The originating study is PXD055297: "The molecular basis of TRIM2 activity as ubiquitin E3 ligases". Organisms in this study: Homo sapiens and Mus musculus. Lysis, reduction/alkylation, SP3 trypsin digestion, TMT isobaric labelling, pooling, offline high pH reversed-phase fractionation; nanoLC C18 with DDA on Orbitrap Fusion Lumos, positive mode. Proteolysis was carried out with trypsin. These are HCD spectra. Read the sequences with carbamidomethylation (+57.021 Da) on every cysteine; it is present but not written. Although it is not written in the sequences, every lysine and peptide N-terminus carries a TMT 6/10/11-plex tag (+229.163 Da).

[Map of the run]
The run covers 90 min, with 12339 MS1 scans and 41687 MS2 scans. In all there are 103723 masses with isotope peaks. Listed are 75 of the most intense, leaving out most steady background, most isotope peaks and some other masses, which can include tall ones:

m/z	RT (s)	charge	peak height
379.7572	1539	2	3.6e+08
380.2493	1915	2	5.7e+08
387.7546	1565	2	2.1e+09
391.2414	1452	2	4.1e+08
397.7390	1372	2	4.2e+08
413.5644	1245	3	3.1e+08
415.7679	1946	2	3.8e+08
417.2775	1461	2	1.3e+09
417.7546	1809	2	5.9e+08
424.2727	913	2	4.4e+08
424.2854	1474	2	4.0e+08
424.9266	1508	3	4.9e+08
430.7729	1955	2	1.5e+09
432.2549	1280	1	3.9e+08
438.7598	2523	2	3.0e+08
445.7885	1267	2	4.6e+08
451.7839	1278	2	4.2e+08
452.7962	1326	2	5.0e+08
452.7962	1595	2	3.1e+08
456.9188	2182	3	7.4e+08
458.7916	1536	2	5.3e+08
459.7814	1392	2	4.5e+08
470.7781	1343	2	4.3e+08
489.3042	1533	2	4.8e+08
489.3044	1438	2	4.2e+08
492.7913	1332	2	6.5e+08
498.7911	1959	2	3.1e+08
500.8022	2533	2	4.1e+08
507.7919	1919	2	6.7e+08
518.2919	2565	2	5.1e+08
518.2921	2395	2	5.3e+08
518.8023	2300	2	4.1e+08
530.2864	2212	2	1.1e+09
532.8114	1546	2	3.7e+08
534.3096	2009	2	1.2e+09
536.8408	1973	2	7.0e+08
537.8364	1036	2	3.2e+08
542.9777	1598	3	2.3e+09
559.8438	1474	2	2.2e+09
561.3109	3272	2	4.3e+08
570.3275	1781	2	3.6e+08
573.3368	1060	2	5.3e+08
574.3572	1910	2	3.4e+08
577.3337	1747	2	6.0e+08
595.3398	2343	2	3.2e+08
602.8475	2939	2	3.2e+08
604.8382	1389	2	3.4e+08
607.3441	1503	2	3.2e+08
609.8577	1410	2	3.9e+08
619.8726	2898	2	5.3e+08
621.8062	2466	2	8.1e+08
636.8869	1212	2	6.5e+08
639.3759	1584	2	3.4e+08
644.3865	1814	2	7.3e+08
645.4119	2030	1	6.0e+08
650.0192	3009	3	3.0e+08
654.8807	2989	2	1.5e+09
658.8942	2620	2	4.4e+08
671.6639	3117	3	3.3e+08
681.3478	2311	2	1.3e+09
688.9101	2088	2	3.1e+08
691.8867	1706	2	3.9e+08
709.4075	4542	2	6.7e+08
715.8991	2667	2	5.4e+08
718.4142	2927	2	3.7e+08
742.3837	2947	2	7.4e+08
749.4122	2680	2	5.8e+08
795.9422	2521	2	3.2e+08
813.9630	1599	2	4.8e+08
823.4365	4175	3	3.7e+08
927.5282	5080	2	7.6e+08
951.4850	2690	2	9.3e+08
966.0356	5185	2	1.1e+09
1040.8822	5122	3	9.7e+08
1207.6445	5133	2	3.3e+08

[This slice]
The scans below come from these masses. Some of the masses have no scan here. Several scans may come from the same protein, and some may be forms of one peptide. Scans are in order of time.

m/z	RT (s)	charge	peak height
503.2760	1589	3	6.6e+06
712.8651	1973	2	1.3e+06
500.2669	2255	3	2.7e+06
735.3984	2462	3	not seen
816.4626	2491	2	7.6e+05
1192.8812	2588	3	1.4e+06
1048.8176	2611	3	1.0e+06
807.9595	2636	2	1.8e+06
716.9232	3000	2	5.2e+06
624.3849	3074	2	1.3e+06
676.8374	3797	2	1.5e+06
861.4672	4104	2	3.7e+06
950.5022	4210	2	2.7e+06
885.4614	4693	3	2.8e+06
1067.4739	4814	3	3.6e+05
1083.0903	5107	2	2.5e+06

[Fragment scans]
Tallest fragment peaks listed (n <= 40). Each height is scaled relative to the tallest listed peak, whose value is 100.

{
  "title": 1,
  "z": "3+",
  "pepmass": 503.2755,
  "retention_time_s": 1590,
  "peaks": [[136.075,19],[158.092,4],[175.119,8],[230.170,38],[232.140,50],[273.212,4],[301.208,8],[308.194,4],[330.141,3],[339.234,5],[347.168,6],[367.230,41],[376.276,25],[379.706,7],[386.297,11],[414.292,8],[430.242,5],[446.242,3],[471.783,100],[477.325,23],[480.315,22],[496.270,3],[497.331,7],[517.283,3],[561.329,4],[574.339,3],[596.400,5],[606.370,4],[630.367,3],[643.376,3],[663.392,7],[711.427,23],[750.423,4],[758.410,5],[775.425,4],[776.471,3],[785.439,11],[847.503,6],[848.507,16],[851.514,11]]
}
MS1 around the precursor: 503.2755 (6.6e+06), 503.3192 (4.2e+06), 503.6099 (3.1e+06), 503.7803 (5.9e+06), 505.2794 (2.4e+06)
Candidate: HLYDSGETK
Match confidence: 0.99
Protein: [F-actin]-monooxygenase MICAL3 (Mical3, Q8CJ19)
Assigned peaks:
imm. Y	136.075
tag ion	230.170
a1	339.234
b1	367.230
y1	376.276
b4++	379.706
y2	477.325
b2	480.315
y3	606.370
b3	643.376
y4	663.392
y5	750.423
b4	758.410

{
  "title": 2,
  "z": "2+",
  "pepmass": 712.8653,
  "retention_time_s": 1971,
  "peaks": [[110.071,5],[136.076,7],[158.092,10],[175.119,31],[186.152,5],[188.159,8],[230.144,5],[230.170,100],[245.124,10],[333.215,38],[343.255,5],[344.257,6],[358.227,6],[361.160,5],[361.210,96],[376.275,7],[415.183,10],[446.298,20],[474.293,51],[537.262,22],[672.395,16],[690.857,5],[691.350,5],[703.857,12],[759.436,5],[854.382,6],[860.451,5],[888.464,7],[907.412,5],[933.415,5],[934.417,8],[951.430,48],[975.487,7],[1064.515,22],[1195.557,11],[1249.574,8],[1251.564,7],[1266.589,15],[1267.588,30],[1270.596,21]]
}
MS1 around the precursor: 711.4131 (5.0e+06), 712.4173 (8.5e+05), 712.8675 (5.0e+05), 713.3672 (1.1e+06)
Candidate: MLPTSESSTSR
Match confidence: 0.99
Protein: [F-actin]-monooxygenase MICAL3 (Mical3, Q8CJ19)
Assigned peaks:
y1-NH3	158.092
y1	175.119
tag ion	230.170
y2-NH3	245.124
a1	333.215
b1	361.210
internal PTSE	415.183
a2	446.298
b2	474.293
y5	537.262
b4	672.395
precursor-H2O++	703.857
y8	854.382
b6	888.464
y9-H2O	933.415
y9-NH3	934.417
y9	951.430
y10	1064.515

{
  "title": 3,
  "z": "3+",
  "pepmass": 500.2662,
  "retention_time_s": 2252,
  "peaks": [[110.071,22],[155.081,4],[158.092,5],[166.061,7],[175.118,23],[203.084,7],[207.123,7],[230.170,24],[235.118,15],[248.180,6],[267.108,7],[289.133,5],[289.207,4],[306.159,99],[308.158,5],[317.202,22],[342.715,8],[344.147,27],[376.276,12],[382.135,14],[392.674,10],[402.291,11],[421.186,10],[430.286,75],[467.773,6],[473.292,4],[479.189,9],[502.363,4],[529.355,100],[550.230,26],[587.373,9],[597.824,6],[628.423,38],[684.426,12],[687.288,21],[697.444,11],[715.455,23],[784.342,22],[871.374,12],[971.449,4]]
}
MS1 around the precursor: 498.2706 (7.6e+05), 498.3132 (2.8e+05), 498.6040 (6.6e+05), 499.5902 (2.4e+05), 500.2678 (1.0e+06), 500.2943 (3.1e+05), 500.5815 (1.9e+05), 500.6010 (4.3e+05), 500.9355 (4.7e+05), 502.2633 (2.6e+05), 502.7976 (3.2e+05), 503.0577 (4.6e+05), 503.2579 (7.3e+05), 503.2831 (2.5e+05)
Candidate: SLVVSPHEDMR
Match confidence: 0.99
Protein: Serine/threonine-protein kinase mTOR (Mtor, Q9JLN9)
Assigned peaks:
imm. H	110.071
y1-NH3	158.092
y1	175.118
internal PH-CO	207.123
tag ion	230.170
internal PH	235.118
internal HE	267.108
y2-NH3	289.133
a1	289.207
y2	306.159
b1	317.202
y5++	344.147
internal HED	382.135
y6++	392.674
a2	402.291
y3	421.186
b2	430.286
internal PHED	479.189
b3	529.355
y4	550.230
b4	628.423
y5	687.288
b5-H2O	697.444
b5	715.455
y6	784.342
y7	871.374

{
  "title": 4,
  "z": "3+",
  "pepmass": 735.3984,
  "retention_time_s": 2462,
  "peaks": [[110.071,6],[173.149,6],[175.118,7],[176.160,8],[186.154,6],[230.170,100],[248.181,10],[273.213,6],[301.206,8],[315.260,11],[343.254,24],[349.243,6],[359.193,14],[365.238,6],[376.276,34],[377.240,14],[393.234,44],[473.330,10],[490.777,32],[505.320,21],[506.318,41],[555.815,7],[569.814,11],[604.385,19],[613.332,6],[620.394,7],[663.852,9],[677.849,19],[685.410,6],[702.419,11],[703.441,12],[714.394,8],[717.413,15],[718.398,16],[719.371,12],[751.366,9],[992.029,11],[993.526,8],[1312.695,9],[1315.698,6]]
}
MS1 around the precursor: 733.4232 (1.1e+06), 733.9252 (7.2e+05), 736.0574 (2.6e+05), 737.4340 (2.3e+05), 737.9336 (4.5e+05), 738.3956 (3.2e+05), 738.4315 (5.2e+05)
Candidate: DKYDSASEM(ox)VVEK
Match confidence: 0.99
Protein: Proto-oncogene Wnt-3 (Wnt3, P17553) (or a close relative)
Assigned peaks:
tag ion	230.170
y1	376.276
b4++	490.777
y2	505.320
b6++	569.814
y3	604.385
b7++	613.332
b8++	677.849
b9++	751.366

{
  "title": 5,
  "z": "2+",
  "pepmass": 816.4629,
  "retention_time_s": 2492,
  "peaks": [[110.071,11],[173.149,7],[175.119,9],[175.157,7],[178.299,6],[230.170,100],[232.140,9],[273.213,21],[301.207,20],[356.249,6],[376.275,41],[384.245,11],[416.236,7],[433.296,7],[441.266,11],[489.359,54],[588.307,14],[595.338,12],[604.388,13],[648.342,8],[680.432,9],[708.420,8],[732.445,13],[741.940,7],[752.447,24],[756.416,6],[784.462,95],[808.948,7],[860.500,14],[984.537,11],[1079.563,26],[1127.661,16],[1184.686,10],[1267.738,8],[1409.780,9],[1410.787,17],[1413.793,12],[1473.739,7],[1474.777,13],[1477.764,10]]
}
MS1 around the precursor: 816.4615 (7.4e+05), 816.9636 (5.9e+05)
Candidate: AM(ox)GPGIQQDIK
Match confidence: 0.99
Protein: Serine/threonine-protein kinase mTOR (Mtor, Q9JLN9)
Assigned peaks:
tag ion	230.170
a1	273.213
b1	301.207
y1	376.275
b2-CH4SO	384.245
b3-CH4SO	441.266
y2	489.359
b5-CH4SO	595.338
y3	604.388
b6-CH4SO	708.420
y4	732.445
precursor-CH4SO++	784.462
y5	860.500
b9-CH4SO	1079.563
y8	1127.661
y9	1184.686

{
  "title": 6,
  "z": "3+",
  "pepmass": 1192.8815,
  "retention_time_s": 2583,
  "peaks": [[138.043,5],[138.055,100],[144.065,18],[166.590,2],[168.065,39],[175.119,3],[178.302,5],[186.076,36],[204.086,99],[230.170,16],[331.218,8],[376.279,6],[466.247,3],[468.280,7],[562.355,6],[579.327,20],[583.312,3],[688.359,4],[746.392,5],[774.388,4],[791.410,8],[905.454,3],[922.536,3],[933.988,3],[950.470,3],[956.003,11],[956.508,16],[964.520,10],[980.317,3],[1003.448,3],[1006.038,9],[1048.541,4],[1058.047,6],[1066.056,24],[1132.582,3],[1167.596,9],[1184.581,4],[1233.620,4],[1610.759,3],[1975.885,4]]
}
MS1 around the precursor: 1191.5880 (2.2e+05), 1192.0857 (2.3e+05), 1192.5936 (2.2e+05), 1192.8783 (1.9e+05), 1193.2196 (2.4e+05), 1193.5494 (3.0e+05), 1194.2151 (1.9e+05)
Candidate: THNLTNLNPDLQYR carrying about 1648 Da of N-glycan of unsettled composition, taking the precursor as the M+1 isotope peak
Match confidence: 0.90
Protein: Neural cell adhesion molecule L1 (L1cam, P11627)
Assigned peaks:
HexNAc fragment oxonium	138.055
HexNAc fragment oxonium	144.065
HexNAc-2H2O oxonium	168.065
y1	175.119
HexNAc-H2O oxonium	186.076
HexNAc oxonium	204.086
tag ion	230.170
b1	331.218
y3	466.247
b2	468.280
y4	579.327
y6-NH3	774.388
y6	791.410
y7	905.454
Y0++	964.520
Y1++	1066.056
y9	1132.582
Y2++	1167.596
y10	1233.620

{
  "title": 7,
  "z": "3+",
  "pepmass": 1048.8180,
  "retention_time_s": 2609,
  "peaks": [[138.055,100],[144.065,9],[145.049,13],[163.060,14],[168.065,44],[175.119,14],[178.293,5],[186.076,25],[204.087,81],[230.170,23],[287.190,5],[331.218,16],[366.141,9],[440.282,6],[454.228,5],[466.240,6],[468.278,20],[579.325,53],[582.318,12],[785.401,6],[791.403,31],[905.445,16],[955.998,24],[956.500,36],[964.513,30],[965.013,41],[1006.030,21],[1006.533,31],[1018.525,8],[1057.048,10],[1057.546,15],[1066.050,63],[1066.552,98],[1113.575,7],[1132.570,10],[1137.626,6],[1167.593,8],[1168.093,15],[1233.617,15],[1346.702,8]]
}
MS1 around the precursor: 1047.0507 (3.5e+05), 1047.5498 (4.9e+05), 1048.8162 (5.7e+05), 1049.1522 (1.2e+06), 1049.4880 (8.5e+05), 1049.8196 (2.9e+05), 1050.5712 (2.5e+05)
Candidate: THN(HexNAc2Hex5)LTNLNPDLQYR
Match confidence: 0.90
Protein: Neural cell adhesion molecule L1 (L1cam, P11627)
Assigned peaks:
HexNAc fragment oxonium	138.055
HexNAc fragment oxonium	144.065
HexNAc-2H2O oxonium	168.065
y1	175.119
HexNAc-H2O oxonium	186.076
HexNAc oxonium	204.087
tag ion	230.170
b1	331.218
HexHexNAc oxonium	366.141
a2	440.282
internal PDLQ	454.228
y3	466.240
b2	468.278
y4	579.325
b3	582.318
y6	791.403
y7	905.445
Y0++	964.513
Y0++ isotope	965.013
y8	1018.525
Y1++	1066.050
Y1++ isotope	1066.552
y9	1132.570
b8	1137.626
Y2++	1167.593
Y2++ isotope	1168.093
y10	1233.617
y11	1346.702

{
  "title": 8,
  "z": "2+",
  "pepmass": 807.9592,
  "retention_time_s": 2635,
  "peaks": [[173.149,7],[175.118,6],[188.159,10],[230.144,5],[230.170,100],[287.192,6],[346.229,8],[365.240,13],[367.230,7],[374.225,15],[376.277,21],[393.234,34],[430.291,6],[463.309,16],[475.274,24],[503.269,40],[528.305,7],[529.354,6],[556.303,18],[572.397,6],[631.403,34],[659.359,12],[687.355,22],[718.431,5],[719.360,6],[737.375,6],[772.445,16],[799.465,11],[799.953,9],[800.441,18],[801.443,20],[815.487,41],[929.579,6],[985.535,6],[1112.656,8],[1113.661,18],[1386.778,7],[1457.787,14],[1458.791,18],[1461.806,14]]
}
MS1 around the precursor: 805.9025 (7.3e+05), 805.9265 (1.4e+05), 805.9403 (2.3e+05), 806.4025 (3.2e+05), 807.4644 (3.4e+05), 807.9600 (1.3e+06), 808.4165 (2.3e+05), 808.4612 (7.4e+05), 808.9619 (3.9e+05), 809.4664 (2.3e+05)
Candidate: GSEPSLPSPASK
Match confidence: 0.99
Protein: [F-actin]-monooxygenase MICAL3 (Mical3, Q8CJ19)
Assigned peaks:
tag ion	230.170
b1	287.192
a2	346.229
b2	374.225
y1	376.277
y2	463.309
a3	475.274
b3	503.269
y4	631.403
a5	659.359
b5	687.355
y5	718.431
a6	772.445
b6	800.441
y6	815.487
y9	1112.656

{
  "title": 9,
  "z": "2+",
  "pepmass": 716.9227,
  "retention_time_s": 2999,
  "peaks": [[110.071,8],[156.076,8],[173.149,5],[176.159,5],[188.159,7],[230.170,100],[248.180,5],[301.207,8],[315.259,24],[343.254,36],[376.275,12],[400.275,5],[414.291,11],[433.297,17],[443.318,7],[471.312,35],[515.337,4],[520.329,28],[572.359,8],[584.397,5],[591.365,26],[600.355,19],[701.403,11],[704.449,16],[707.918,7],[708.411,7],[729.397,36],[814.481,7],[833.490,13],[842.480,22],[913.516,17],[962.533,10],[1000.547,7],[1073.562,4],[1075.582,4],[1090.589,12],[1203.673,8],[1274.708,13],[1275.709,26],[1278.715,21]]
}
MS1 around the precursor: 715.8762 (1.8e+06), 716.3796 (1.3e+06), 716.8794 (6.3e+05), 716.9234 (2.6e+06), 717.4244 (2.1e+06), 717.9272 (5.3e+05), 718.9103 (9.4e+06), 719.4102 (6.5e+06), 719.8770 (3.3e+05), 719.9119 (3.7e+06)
Candidate: LQEELASGK
Match confidence: 0.99
Protein: Pre-mRNA-splicing factor SLU7 (Slu7, Q8BHJ9)
Assigned peaks:
tag ion	230.170
a1	315.259
b1	343.254
y1	376.275
y2	433.297
a2	443.318
b2	471.312
y3	520.329
a3	572.359
y4	591.365
b3	600.355
a4	701.403
y5	704.449
precursor-H2O++	707.918
precursor-NH3++	708.411
b4	729.397
a5	814.481
y6	833.490
b5	842.480
b6	913.516
y7	962.533
b7	1000.547
y8-NH3	1073.562
y8	1090.589

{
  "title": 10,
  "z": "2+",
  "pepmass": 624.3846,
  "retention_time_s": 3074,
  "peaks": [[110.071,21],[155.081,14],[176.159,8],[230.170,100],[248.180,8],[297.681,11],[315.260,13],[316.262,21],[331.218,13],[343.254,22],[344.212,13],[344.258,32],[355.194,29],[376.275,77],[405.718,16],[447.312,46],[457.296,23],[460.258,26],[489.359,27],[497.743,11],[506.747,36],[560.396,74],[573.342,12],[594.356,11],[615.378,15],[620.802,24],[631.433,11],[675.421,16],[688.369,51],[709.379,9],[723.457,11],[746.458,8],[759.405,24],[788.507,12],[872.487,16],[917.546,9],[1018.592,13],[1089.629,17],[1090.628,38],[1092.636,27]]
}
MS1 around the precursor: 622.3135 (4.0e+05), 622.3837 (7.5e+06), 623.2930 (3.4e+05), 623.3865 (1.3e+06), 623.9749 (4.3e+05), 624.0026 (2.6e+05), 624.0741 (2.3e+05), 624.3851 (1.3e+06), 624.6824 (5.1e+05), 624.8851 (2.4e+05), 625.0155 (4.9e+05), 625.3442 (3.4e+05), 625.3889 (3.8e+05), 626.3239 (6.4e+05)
Candidate: TEIDALK
Match confidence: 0.99
Protein: Maternal embryonic leucine zipper kinase (Melk, Q61846)
Assigned peaks:
tag ion	230.170
b1	331.218
y1	376.275
b2	460.258
y2	489.359
y3	560.396
b3	573.342
precursor-H2O++	615.378
y4	675.421
b4	688.369
b5	759.405
y5	788.507
b6	872.487
y6	917.546

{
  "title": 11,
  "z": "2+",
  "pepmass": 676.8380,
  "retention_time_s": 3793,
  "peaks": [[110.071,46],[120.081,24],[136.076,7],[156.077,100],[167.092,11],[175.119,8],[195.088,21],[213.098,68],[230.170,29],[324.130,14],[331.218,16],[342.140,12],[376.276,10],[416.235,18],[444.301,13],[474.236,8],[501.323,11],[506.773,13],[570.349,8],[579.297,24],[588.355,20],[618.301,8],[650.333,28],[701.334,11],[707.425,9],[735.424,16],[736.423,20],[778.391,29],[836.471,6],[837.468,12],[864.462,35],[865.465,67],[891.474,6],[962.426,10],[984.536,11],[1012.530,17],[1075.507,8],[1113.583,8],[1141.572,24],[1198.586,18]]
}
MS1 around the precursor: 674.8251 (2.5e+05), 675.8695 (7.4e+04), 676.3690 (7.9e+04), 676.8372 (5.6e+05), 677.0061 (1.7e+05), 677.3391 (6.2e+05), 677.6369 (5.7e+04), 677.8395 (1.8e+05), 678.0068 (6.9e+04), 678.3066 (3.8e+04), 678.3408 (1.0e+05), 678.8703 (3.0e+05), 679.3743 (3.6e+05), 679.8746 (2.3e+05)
Candidate: TLGSFEFEGH
Match confidence: 0.99
Protein: Serine/threonine-protein kinase mTOR (Mtor, Q9JLN9)
Assigned peaks:
imm. H	110.071
imm. F	120.081
y1	156.077
y2-H2O	195.088
y2	213.098
tag ion	230.170
y3-H2O	324.130
b1	331.218
y3	342.140
b2	444.301
b3	501.323
b4-H2O	570.349
b4	588.355
a5	707.425
b5	735.424
a6	836.471
b6	864.462

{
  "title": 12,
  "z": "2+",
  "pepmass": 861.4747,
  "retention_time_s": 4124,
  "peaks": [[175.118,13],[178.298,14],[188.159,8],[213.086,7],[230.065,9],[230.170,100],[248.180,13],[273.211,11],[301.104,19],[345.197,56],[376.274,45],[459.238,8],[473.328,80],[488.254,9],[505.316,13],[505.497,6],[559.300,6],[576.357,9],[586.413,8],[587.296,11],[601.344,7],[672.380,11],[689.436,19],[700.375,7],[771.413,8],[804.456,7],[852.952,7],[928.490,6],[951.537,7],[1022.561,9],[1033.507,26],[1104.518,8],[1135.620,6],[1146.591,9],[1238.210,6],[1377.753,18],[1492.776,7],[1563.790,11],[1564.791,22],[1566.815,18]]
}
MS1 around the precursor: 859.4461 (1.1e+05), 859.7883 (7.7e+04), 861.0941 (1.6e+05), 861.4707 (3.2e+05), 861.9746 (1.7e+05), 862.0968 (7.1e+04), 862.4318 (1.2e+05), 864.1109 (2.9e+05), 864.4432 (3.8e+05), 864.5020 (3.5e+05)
Candidate: N(deam)NQLAFDIAEK
Match confidence: 0.99
Protein: [F-actin]-monooxygenase MICAL3 (Mical3, Q8CJ19)
Assigned peaks:
tag ion	230.170
b1	345.197
y1	376.274
b2	459.238
y2	505.316
a3	559.300
y3	576.357
b3	587.296
a4	672.380
y4	689.436
b4	700.375
b5	771.413
y5	804.456
precursor-NH3++	852.952
y6	951.537
y7	1022.561
b7	1033.507
b8	1146.591
y10	1377.753

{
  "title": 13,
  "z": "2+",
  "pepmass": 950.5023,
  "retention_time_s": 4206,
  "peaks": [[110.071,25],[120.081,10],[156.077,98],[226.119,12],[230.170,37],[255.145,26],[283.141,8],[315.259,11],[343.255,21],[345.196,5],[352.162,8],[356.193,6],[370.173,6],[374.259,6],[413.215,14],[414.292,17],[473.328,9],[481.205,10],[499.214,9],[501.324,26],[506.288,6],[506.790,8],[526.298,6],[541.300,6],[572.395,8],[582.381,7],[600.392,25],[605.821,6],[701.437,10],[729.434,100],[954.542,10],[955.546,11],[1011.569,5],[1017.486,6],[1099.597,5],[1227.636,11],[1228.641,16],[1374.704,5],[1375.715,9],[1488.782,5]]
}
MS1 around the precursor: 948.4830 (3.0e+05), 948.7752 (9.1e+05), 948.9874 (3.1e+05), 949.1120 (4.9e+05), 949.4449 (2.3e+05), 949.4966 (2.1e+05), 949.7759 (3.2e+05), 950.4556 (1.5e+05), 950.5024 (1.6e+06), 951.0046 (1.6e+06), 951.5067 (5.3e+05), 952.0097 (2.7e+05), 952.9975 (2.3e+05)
Candidate: LASVEPQGSEFLGTVH
Match confidence: 0.99
Protein: Basal cell adhesion molecule (Bcam, Q9R069)
Assigned peaks:
imm. H	110.071
imm. F	120.081
y1	156.077
internal PQ	226.119
tag ion	230.170
y2	255.145
internal PQG	283.141
a1	315.259
b1	343.255
y3	356.193
internal PQGS	370.173
y4	413.215
b2	414.292
a3	473.328
internal PQGSE	499.214
b3	501.324
y5	526.298
a4	572.395
b4-H2O	582.381
b4	600.392
a5	701.437
b5	729.434
b7	954.542
b7 isotope	955.546
b8	1011.569
b10	1227.636
b11	1374.704

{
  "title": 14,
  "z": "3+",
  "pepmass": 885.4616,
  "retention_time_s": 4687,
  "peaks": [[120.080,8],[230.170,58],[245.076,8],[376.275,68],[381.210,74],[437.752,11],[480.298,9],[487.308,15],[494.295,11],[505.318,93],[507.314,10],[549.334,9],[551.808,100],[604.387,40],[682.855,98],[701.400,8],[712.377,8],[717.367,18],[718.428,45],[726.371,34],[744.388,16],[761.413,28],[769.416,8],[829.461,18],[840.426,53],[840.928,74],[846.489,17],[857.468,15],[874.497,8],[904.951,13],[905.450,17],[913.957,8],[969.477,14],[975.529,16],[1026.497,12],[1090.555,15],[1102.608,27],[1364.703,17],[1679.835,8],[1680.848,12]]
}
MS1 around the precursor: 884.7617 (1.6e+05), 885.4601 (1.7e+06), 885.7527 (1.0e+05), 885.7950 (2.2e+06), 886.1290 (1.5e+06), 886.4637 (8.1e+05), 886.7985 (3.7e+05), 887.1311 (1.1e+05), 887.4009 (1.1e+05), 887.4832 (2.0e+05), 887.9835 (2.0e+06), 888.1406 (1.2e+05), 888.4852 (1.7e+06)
Candidate: YRPDLIDFDSLDEQNVEK
Match confidence: 0.99
Protein: [F-actin]-monooxygenase MICAL3 (Mical3, Q8CJ19)
Assigned peaks:
imm. F	120.080
tag ion	230.170
internal DE	245.076
y1	376.275
b4++	381.210
b5++	437.752
y2-H2O	487.308
b6++	494.295
y2	505.318
b2	549.334
b7++	551.808
y3	604.387
b9++	682.855
y4-NH3	701.400
b10-H2O++	717.367
y4	718.428
b10++	726.371
b4-NH3	744.388
b4	761.413
y5-NH3	829.461
b12++	840.426
b12++ isotope	840.928
y5	846.489
b5-NH3	857.468
b5	874.497
b13++	904.951
b13++ isotope	905.450
y6	975.529
y7	1090.555
b7	1102.608
b9	1364.703
b12	1679.835
b12 isotope	1680.848

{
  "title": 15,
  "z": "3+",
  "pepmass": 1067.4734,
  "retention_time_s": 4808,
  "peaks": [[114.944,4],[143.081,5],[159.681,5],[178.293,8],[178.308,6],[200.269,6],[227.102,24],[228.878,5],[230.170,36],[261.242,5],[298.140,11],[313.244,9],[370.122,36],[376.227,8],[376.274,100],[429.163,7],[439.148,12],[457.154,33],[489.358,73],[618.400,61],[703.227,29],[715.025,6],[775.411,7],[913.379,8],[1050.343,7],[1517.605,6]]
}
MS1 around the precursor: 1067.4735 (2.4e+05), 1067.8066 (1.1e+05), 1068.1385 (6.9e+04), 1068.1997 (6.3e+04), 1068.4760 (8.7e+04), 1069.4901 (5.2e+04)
Candidate: unassigned

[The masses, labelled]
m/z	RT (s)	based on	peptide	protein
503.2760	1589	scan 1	HLYDSGETK	Mical3
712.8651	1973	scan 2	MLPTSESSTSR	Mical3
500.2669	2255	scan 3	SLVVSPHEDMR	Mtor
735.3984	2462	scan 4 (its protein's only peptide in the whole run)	DKYDSASEM(ox)VVEK	Wnt3 (or a close relative) (rests on one peptide)
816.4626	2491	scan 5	AM(ox)GPGIQQDIK	Mtor
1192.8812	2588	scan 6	THNLTNLNPDLQYR plus an N-glycan near 1648 Da; its composition is open, taking the precursor as the M+1 isotope peak	L1cam
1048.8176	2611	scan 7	THN(HexNAc2Hex5)LTNLNPDLQYR	L1cam
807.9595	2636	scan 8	GSEPSLPSPASK	Mical3
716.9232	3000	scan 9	LQEELASGK	Slu7
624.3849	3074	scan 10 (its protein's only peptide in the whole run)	TEIDALK	Melk (rests on one peptide)
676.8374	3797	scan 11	TLGSFEFEGH	Mtor
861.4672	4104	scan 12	N(deam)NQLAFDIAEK	Mical3
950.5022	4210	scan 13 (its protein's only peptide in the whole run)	LASVEPQGSEFLGTVH	Bcam (rests on one peptide)
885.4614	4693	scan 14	YRPDLIDFDSLDEQNVEK	Mical3
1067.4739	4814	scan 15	unassigned	-
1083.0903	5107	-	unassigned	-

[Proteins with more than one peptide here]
- Scans 1, 2, 8, 12 and 14: 5 peptides of [F-actin]-monooxygenase MICAL3 (Mical3, Q8CJ19). These scans cover residues 486-494, 560-588, 1051-1061 and 1346-1357 of its 1993 residues.
- Scans 3, 5 and 11: 3 peptides of Serine/threonine-protein kinase mTOR (Mtor, Q9JLN9). These scans cover residues 492-502, 588-597 and 1641-1651 of its 2549 residues.